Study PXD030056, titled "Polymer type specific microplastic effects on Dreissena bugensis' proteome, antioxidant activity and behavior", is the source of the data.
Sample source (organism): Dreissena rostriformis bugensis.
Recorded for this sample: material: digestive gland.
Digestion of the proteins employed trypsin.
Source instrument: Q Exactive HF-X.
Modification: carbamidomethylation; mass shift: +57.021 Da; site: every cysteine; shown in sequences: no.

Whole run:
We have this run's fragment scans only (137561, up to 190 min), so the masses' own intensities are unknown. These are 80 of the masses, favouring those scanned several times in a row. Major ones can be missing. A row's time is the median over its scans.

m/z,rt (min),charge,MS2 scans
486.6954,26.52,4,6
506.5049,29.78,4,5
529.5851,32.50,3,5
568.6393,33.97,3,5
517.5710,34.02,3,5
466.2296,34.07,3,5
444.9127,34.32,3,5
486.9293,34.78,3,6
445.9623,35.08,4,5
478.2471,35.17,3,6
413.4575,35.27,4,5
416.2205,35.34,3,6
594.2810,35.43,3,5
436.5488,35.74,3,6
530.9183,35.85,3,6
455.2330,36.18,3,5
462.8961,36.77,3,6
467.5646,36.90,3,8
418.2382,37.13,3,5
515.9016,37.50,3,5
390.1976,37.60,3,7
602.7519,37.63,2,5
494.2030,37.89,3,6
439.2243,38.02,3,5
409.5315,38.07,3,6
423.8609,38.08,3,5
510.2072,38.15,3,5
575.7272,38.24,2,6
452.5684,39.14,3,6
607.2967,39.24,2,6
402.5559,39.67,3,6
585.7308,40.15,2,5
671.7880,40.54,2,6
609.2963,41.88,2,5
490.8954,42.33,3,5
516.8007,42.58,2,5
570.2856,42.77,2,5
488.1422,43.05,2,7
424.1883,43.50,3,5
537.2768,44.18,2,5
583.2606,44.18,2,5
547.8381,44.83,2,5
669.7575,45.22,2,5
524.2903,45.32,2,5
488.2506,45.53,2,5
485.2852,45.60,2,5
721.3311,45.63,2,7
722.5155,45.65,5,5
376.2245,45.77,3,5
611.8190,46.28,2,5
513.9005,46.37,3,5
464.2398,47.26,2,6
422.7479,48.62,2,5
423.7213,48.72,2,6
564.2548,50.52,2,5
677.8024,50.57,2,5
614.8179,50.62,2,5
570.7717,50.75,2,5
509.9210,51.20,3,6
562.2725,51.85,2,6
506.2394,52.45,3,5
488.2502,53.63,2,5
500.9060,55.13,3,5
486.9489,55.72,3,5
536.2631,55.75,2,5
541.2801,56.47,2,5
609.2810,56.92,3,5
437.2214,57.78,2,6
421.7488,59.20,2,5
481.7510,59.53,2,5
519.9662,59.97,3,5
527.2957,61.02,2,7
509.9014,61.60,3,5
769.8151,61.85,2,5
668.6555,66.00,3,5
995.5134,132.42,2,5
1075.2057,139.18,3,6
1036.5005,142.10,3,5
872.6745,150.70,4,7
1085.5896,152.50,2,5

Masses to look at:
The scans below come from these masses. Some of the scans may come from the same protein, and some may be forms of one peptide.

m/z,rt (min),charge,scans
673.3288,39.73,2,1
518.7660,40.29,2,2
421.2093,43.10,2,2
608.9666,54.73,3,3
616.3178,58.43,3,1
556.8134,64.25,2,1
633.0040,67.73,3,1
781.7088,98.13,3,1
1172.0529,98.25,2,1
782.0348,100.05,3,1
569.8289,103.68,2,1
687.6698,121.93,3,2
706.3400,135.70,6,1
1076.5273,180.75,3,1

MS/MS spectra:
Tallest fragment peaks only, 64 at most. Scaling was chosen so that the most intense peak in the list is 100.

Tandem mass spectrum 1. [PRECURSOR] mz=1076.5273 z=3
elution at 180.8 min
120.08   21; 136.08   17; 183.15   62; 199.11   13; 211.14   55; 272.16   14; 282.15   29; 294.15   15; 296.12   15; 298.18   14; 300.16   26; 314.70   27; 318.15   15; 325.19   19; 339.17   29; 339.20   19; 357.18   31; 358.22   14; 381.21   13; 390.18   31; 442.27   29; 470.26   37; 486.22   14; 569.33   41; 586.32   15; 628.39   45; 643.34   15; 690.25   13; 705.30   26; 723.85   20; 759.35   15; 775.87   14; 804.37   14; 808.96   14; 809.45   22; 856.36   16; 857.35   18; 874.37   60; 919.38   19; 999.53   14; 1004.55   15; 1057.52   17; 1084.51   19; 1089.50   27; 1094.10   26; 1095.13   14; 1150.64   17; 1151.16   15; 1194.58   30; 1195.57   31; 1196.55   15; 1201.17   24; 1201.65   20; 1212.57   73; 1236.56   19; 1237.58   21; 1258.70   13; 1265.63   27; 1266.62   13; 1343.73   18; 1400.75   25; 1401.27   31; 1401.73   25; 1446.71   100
Ion assignments: no assignments
Best match: unidentified

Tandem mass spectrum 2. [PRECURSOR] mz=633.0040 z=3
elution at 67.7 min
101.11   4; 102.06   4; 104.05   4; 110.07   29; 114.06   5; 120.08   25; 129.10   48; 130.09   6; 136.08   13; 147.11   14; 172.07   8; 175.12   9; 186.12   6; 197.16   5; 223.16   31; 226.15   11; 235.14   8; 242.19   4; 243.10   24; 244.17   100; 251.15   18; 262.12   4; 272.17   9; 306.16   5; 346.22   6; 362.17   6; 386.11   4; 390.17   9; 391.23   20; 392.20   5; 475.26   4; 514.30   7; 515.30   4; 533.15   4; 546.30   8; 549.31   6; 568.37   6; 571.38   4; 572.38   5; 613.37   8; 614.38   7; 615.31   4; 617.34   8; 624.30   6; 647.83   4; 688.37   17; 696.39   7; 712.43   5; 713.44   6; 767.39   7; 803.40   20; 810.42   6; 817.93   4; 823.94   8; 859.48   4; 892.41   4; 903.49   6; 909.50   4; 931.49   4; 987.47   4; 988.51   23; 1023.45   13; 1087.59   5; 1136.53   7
Ion assignments: 175.12 y1+ +R, 475.26 y4+ +VNS, 546.30 y5+ +A, 617.34 y6+ +A, 688.37 y7+ +A, 803.40 y8+ +D, 931.49 y9+ +K, 988.51 y10+ +G, 1087.59 y11+ +V, 767.39 y15++, 823.94 y16++ +L, 251.15 b2+ +HI, 549.31 b5+ +LAN, 696.39 b6+ +F, 810.42 b7+ +N, 909.50 b8+ +V, 346.22 b3-H2O+, 223.16 a2+, 101.11 immonium K, 110.07 immonium H, 120.08 immonium F
Best match: HILANFNVGKDAAAVNSR
Confidence: 99%
Next best: none

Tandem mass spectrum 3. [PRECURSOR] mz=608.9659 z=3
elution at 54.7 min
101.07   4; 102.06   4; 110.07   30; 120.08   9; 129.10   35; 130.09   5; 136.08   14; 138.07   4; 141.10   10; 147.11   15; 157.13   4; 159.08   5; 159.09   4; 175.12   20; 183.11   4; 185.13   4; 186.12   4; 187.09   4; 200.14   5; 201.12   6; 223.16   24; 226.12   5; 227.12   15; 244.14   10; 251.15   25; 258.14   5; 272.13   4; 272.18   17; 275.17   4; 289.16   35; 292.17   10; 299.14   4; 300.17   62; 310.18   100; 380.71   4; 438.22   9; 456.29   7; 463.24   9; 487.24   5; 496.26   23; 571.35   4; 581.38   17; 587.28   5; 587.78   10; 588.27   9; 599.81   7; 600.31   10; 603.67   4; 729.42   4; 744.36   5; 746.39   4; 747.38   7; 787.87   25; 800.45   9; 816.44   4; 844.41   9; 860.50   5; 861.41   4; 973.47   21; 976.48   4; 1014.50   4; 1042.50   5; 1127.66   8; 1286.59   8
Ion assignments: 175.12 y1+ +R, 289.16 y2+ +N, 380.71 y6++, 438.22 y7++ +D, 587.78 y10++ +PSD, 744.36 y13++ +LAE, 787.87 y14++ +S, 844.41 y15++ +L, 251.15 b2+ +HL, 272.13 y2-NH3+, 587.28 y5-NH3+, 223.16 a2+, 102.06 immonium E, 110.07 immonium H
Best match: HLSLAEPSDDRSLDNR
Confidence: 99%
Next best: none

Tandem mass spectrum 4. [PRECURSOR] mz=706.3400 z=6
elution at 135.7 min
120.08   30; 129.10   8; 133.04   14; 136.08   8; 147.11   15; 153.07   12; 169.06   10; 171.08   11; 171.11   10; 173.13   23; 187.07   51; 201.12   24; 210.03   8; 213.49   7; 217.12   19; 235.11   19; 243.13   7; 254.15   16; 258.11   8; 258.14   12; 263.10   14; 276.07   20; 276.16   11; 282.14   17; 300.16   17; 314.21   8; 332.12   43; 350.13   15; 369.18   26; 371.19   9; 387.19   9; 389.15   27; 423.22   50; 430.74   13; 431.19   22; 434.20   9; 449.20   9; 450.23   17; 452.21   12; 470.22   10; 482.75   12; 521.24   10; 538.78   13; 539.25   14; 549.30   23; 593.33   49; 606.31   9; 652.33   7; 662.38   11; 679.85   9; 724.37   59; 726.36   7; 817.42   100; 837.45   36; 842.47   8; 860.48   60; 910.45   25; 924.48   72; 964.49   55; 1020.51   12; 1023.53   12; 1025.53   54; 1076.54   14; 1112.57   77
Ion assignments: no assignments
Best match: none found

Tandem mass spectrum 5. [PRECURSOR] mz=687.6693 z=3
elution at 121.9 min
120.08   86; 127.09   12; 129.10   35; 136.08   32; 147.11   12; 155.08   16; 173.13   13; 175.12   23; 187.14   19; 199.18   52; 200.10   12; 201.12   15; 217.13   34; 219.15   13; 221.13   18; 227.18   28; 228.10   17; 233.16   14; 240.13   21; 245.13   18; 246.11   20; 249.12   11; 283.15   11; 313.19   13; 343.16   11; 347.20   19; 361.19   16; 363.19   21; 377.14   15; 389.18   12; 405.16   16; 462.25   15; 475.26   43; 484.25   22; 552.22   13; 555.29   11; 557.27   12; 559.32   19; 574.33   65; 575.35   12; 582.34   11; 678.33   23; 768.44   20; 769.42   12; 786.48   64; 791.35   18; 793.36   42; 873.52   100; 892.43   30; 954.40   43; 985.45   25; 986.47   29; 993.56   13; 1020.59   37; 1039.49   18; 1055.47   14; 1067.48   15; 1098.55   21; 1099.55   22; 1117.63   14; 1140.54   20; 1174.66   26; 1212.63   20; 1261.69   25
Ion assignments: no assignments
Best match: no peptide assigned
Several fragments fit a peptide of similar m/z: SGTIFDNILITDDVAHAEK/3 at m/z 687.02, with 147.11 y1+, 246.11 b3+, 484.25 y4+, 555.29 y5+, 985.45 y9+, 1098.55 y10+

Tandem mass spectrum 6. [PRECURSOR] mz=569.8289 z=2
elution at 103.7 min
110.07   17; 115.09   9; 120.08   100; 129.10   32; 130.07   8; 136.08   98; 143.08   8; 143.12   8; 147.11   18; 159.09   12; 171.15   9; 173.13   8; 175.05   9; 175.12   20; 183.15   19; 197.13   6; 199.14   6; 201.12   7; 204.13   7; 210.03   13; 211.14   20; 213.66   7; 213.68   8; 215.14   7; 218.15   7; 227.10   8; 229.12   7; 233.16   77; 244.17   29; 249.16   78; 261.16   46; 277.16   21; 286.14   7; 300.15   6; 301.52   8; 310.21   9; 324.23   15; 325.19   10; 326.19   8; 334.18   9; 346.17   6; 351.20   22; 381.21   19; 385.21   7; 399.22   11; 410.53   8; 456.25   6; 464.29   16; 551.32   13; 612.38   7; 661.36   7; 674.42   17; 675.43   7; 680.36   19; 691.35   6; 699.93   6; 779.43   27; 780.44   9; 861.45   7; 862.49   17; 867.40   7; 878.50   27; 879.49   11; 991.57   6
Ion assignments: 147.11 y1+ +K, 218.15 y2+ +A, 381.21 y3+ +Y, 551.32 y5+ +GL, 680.36 y6+ +E, 779.43 y7+ +V, 878.50 y8+ +V, 261.16 b2+ +FL, 129.10 y1-H2O+, 201.12 y2-NH3+, 233.16 a2+, 171.15 internal-VV-CO, 199.14 internal-VV, 229.12 internal-VE, 249.16 internal-LY-CO, 277.16 internal-LY, 286.14 internal-VEG, 300.15 internal-EGL, 334.18 internal-GLY, 385.21 internal-VVEG, 399.22 internal-VEGL, 120.08 immonium F, 136.08 immonium Y
Best match: FLVVEGLYAK
Confidence: 99%
Next best: none

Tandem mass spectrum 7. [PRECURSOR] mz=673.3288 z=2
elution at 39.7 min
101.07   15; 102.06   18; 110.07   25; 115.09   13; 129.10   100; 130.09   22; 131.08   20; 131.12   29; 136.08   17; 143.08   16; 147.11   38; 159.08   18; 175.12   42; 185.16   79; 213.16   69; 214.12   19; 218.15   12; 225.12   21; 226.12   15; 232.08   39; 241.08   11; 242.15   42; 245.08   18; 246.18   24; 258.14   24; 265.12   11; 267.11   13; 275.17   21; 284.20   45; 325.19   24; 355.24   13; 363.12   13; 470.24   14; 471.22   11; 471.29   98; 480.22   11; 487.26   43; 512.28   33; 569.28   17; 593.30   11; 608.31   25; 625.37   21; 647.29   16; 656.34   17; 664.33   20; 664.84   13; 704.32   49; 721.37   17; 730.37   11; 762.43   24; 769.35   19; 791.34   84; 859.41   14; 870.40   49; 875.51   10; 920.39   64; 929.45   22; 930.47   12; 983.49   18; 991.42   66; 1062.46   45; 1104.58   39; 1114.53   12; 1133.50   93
Ion assignments: 175.12 y1+ +R, 487.26 y4+ +PSQ, 647.29 y5+ +C, 704.32 y6+ +G, 791.34 y7+ +S, 920.39 y8+ +E, 991.42 y9+ +A, 1062.46 y10+ +A, 1133.50 y11+ +A, 213.16 b2+ +LV, 284.20 b3+ +A, 355.24 b4+ +A, 470.24 y4-NH3+, 185.16 a2+, 664.33 prec-H2O++, 115.09 internal-AA-CO, 143.08 internal-AA, 214.12 internal-AAA, 242.15 internal-VAA, 101.07 immonium Q, 102.06 immonium E
Best match: LVAAAESGCPSQR
Confidence: 99%
Next best: none

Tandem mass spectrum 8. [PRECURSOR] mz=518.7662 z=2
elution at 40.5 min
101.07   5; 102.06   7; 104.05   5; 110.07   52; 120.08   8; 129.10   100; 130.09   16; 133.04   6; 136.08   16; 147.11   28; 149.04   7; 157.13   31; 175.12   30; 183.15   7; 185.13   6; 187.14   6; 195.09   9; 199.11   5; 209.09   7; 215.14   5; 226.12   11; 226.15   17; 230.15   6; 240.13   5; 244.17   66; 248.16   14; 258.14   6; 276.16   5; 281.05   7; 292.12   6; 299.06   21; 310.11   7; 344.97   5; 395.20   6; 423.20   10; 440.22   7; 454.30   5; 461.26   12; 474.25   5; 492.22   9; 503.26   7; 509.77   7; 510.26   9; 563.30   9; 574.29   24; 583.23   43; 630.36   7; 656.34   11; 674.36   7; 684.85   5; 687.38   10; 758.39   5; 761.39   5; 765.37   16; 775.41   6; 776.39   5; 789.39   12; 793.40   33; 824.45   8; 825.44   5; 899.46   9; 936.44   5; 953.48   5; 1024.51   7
Ion assignments: 147.11 y1+ +K, 244.17 y2+ +P, 454.30 y4+ +PL, 899.46 y8+, 195.09 b2+ +HG, 310.11 b3+ +D, 423.20 b4+ +I, 583.23 b5+ +C, 292.12 b5++, 129.10 y1-H2O+, 130.09 y1-NH3+, 226.15 y2-H2O+, 395.20 a4+, 110.07 immonium H, 133.04 immonium C(cam)
Best match: HGDICPLPK
Confidence: 99%
Next best: none

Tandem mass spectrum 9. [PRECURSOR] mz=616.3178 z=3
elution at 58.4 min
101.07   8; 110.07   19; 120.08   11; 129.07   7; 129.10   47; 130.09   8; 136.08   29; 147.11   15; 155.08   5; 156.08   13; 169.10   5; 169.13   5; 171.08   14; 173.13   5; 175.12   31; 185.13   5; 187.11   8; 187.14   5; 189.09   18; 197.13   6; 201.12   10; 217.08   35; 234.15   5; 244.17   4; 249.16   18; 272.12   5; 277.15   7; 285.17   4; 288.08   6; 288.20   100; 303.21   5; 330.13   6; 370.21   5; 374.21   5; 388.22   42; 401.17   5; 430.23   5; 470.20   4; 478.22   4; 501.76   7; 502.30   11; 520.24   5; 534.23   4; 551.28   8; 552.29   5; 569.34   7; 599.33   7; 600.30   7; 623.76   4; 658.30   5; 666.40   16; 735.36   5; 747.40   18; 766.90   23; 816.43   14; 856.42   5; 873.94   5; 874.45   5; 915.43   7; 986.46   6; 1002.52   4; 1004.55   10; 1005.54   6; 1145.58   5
Ion assignments: 175.12 y1+ +R, 288.20 y2+ +I, 569.34 y5+ +PPS, 285.17 y5++, 666.40 y6+ +P, 277.15 b2+ +YL, 249.16 a2+, 101.07 immonium Q, 110.07 immonium H, 136.08 immonium Y
Best match: YLEHEEHQLPPPSIR at M+2
Confidence: 60%
Next best: none

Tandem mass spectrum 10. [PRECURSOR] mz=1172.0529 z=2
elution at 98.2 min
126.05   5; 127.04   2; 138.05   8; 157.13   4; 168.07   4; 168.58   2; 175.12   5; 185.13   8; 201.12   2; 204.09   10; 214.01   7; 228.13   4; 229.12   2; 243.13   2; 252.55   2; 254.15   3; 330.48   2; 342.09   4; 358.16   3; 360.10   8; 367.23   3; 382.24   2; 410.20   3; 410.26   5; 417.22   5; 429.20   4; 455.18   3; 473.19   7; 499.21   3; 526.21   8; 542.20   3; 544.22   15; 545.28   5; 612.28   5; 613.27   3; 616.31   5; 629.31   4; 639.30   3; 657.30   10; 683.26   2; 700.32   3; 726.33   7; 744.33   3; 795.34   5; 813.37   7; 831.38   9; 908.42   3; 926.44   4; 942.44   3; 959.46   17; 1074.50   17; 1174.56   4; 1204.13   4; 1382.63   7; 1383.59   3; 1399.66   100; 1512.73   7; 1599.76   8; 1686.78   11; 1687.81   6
Ion assignments: 175.12 y1+ +R, 417.22 y4+ +NGA, 545.28 y5+ +Q, 616.31 y6+ +A, 959.46 y9+ +QNT, 1074.50 y10+ +D, 1399.66 y13+ +PEV, 700.32 y13++, 1599.76 y15+ +SL, 1686.78 y16+ +S, 185.13 b2+ +AL, 429.20 b4+ +ED, 544.22 b5+ +D, 657.30 b6+ +I, 744.33 b7+ +S, 831.38 b8+ +S, 1512.73 b14+, 942.44 y9-NH3+, 1382.63 y13-NH3+, 526.21 b5-H2O+, 639.30 b6-H2O+, 726.33 b7-H2O+, 813.37 b8-H2O+, 926.44 b9-H2O+, 157.13 a2+, 629.31 a6+, 201.12 internal-IS, 229.12 internal-DI, 243.13 internal-LE, 342.09 internal-EDD-H2O, 358.16 internal-LED, 360.10 internal-EDD, 473.19 internal-LEDD
Best match: ALEDDISSLPEVDQNTAQNGAR
Confidence: 99%
Next best: none

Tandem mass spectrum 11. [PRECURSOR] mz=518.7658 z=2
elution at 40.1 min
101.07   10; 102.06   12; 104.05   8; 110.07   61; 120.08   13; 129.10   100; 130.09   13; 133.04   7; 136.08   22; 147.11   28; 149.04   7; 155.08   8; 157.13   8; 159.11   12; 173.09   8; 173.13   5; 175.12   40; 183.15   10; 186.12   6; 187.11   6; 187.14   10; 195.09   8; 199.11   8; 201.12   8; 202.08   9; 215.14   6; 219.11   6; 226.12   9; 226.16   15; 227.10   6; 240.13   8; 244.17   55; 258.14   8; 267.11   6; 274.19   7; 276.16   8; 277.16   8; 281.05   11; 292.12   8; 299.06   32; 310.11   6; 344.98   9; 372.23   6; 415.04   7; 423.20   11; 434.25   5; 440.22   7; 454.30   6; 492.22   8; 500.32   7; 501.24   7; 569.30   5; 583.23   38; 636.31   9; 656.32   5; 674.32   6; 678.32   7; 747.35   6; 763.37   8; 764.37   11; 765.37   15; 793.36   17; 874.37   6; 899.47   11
Same precursor as scan 8 and at about the same time. Recurring here: scan 8's b3+, b4+, b5+, b5++, y1+, y2+, y4+ and y8+.
Ion assignments: 147.11 y1+ +K, 244.17 y2+ +P, 454.30 y4+ +PL, 899.47 y8+, 195.09 b2+ +HG, 310.11 b3+ +D, 423.20 b4+ +I, 583.23 b5+ +C, 292.12 b5++, 793.36 b7+ +PL, 129.10 y1-H2O+, 130.09 y1-NH3+, 226.16 y2-H2O+, 765.37 a7+, 110.07 immonium H, 133.04 immonium C(cam)
Best match: HGDICPLPK
Confidence: 99%
Next best: none

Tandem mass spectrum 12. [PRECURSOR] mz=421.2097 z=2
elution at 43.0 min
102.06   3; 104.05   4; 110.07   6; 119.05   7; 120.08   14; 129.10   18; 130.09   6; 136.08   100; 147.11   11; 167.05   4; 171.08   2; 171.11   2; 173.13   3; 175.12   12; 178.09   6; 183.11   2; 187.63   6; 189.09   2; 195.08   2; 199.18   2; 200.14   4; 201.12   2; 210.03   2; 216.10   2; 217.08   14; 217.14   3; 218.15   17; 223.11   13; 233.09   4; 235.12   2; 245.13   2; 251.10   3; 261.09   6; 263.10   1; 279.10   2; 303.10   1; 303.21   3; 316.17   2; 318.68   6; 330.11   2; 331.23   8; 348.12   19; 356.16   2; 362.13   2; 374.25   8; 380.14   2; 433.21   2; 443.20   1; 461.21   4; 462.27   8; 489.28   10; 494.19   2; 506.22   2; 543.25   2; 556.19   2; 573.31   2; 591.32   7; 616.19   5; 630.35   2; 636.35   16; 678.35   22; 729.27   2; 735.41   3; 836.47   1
Ion assignments: 147.11 y1+ +K, 218.15 y2+ +A, 331.23 y3+ +I, 462.27 y4+ +M, 591.32 y5+ +E, 678.35 y6+ +S, 251.10 b2+ +YS, 380.14 b3+ +E, 129.10 y1-H2O+, 130.09 y1-NH3+, 200.14 y2-H2O+, 201.12 y2-NH3+, 573.31 y5-H2O+, 233.09 b2-H2O+, 362.13 b3-H2O+, 223.11 a2+, 189.09 internal-SE-CO, 217.08 internal-SE, 261.09 internal-EM, 316.17 internal-MIA, 330.11 internal-SEM-H2O, 348.12 internal-SEM, 461.21 internal-SEMI, 102.06 immonium E, 104.05 immonium M, 136.08 immonium Y
Best match: YSEMIAK
Confidence: 99%
Next best: none

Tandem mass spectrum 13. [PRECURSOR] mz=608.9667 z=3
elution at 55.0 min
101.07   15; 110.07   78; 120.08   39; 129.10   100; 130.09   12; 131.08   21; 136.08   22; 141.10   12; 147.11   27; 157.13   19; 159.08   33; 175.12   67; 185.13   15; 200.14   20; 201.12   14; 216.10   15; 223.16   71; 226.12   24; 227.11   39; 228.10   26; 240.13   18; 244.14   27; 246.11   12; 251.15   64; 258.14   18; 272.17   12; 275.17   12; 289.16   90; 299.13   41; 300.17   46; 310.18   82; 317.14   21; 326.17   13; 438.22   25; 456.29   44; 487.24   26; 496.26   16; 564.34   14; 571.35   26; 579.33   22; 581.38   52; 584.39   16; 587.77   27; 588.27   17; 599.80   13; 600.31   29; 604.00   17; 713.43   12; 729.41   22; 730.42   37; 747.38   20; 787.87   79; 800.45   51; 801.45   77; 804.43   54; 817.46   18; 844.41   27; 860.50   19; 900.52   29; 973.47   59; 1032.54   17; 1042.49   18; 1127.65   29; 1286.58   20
The same precursor as scan 3 and at about the same time. Shared peaks include that scan's b2+, y1+, y2+, y7++, y10++, y14++ and y15++.
Ion assignments: 175.12 y1+ +R, 289.16 y2+ +N, 438.22 y7++, 587.77 y10++ +PSD, 787.87 y14++, 844.41 y15++ +L, 251.15 b2+ +HL, 326.17 b6++, 223.16 a2+, 110.07 immonium H
Best match: HLSLAEPSDDRSLDNR
Confidence: 90%
Next best: none

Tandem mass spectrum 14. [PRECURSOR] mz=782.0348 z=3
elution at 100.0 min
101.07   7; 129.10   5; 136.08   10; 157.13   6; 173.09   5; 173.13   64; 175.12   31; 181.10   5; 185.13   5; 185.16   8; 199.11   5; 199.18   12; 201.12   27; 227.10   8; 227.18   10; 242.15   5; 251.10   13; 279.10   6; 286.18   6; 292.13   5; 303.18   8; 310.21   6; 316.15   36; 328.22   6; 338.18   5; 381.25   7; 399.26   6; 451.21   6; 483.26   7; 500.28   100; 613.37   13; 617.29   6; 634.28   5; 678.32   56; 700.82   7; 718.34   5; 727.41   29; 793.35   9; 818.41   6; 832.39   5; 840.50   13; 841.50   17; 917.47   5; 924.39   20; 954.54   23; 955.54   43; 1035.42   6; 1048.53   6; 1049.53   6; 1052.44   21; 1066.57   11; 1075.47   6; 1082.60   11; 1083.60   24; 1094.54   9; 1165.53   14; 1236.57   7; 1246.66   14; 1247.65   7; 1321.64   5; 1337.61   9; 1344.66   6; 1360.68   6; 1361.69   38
Relative to scan 10, this peptide measures about 0.99 Da heavier. Recurring here: that scan's b2+ and y1+. Shifted by that mass, divided by the ion's charge: scan 10's y6+ to 617.29, y10+ to 1075.47, y13++ to 700.82.
Ion assignments: 175.12 y1+ +R, 303.18 y3+ +GA, 617.29 y6+ +AQN[Deamidated], 718.34 y7+ +T, 832.39 y8+ +N, 1075.47 y10+ +DQ, 700.82 y13++ +PEV, 185.13 b2+ +AL, 157.13 a2+, 286.18 a3+, 101.07 immonium Q
Best match: ALEDDISSLPEVDQNTAQN[Deamidated]GAR
Confidence: 85%
Next best: none

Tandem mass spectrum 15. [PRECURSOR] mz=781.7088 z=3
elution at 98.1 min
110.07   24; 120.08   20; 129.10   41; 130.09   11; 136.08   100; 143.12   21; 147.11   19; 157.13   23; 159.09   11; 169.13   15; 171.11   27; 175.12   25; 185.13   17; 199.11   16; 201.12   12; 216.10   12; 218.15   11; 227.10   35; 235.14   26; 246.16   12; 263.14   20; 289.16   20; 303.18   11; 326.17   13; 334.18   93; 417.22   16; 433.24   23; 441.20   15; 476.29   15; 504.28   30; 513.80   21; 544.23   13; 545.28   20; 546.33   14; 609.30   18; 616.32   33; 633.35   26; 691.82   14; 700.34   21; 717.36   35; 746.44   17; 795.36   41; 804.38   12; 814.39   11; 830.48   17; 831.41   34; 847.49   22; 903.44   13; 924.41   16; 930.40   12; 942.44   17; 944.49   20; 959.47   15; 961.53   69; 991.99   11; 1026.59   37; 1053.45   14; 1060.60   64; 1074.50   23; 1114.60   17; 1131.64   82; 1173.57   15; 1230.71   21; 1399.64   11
Same neutral mass as scan 10, in a different charge state and at about the same time. Recurring here: scan 10's y1+, y4+, y5+, y6+, y9+, y10+, y13+ and y13++.
Ion assignments: 175.12 y1+ +R, 246.16 y2+ +A, 303.18 y3+ +G, 417.22 y4+ +N, 545.28 y5+ +Q, 616.32 y6+ +A, 717.36 y7+ +T, 831.41 y8+ +N, 959.47 y9+ +Q, 1074.50 y10+ +D, 1173.57 y11+ +V, 1399.64 y13+ +PE, 700.34 y13++, 185.13 b2+ +AL, 544.23 b5+ +EDD, 814.39 y8-NH3+, 942.44 y9-NH3+, 691.82 y13-NH3++, 157.13 a2+, 326.17 internal-PEV, 441.20 internal-PEVD
Best match: ALEDDISSLPEVDQNTAQNGAR
Confidence: 99%
Next best: none
Probable co-eluting peptide: AVYVAVNTLSNTLAK/2 at m/z 782.44, with 147.11 y1+, 171.11 b2+, 218.15 y2+, 334.18 b3+, 433.24 b4+, 504.28 b5+, 546.33 y5+, 633.35 y6+, 746.44 y7+, 847.49 y8+, 961.53 y9+, 1060.60 y10+, 1131.64 y11+, 1230.71 y12+

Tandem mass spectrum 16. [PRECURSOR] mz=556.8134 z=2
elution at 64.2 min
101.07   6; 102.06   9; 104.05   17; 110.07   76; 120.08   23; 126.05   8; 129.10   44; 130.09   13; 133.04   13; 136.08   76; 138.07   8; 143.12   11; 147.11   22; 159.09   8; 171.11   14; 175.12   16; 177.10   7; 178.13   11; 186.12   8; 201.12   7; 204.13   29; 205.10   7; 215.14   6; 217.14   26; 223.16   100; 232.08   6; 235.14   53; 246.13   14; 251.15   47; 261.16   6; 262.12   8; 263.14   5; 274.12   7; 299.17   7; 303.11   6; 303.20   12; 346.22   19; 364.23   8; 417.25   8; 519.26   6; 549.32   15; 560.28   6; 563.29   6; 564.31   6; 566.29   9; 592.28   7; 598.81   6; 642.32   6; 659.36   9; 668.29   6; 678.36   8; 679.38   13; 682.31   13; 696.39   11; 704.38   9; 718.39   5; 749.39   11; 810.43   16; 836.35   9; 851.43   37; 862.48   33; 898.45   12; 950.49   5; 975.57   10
Compared with scan 2, the neutral mass is about 784.38 Da lighter. Shared peaks include scan 2's b2+, b5+, b6+ and b7+. Moved by the same mass: scan 2's y9+ to 147.11 (y1+ here), y10+ to 204.13 (y2+ here), y11+ to 303.20 (y3+ here).
Ion assignments: 147.11 y1+ +K, 204.13 y2+ +G, 303.20 y3+ +V, 417.25 y4+ +N, 564.31 y5+ +F, 678.36 y6+ +N, 749.39 y7+ +A, 862.48 y8+ +L, 975.57 y9+ +I, 251.15 b2+ +HI, 364.23 b3+ +L, 549.32 b5+ +AN, 696.39 b6+ +F, 810.43 b7+ +N, 129.10 y1-H2O+, 130.09 y1-NH3+, 186.12 y2-H2O+, 223.16 a2+, 262.12 internal-NF, 299.17 internal-LAN, 110.07 immonium H, 120.08 immonium F
Best match: HILANFNVGK
Confidence: 99%
Next best: none

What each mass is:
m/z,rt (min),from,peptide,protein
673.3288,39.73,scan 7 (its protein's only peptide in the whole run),LVAAAESGCPSQR,Protein HID1 (A0A9D4LTH1) (rests on one peptide)
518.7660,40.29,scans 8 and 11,HGDICPLPK,Serine palmitoyltransferase 1 (A0A9D4BL46)
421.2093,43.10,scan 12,YSEMIAK,H15 domain-containing protein (A0A9D4KCB9)
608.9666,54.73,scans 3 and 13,HLSLAEPSDDRSLDNR,Serine palmitoyltransferase 1 (A0A9D4BL46)
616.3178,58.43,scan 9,YLEHEEHQLPPPSIR at M+2 (uncertain),"Serine palmitoyltransferase 1 (A0A9D4BL46), if the peptide is right"
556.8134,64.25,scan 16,HILANFNVGK,H15 domain-containing protein (A0A9D4KCB9)
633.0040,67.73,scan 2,HILANFNVGKDAAAVNSR,H15 domain-containing protein (A0A9D4KCB9)
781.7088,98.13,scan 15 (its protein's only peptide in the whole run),ALEDDISSLPEVDQNTAQNGAR,Translocating chain-associated membrane protein (A0A9D3YZT4) (rests on one peptide)
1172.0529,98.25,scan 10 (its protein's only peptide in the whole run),ALEDDISSLPEVDQNTAQNGAR,Translocating chain-associated membrane protein (A0A9D3YZT4) (rests on one peptide)
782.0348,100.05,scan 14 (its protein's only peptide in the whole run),ALEDDISSLPEVDQNTAQN[Deamidated]GAR,Translocating chain-associated membrane protein (A0A9D3YZT4) (rests on one peptide)
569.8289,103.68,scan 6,FLVVEGLYAK,Serine palmitoyltransferase 1 (A0A9D4BL46)
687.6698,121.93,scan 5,not assigned,-
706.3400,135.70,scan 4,not assigned,-
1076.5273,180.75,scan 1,not assigned,-

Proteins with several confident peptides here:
- Scans 2, 12 and 16: 3 peptides of H15 domain-containing protein (DPMN_110414, A0A9D4KCB9, Dreissena polymorpha). These scans cover residues 28-34 and 53-70 of its 192 residues.
- Scans 3, 6, 8, 11 and 13: 3 peptides of Serine palmitoyltransferase 1 (DPMN_073902, A0A9D4BL46, Dreissena polymorpha). These scans cover residues 244-262 and 398-413 of its 498 residues. Scan 9 may belong here too.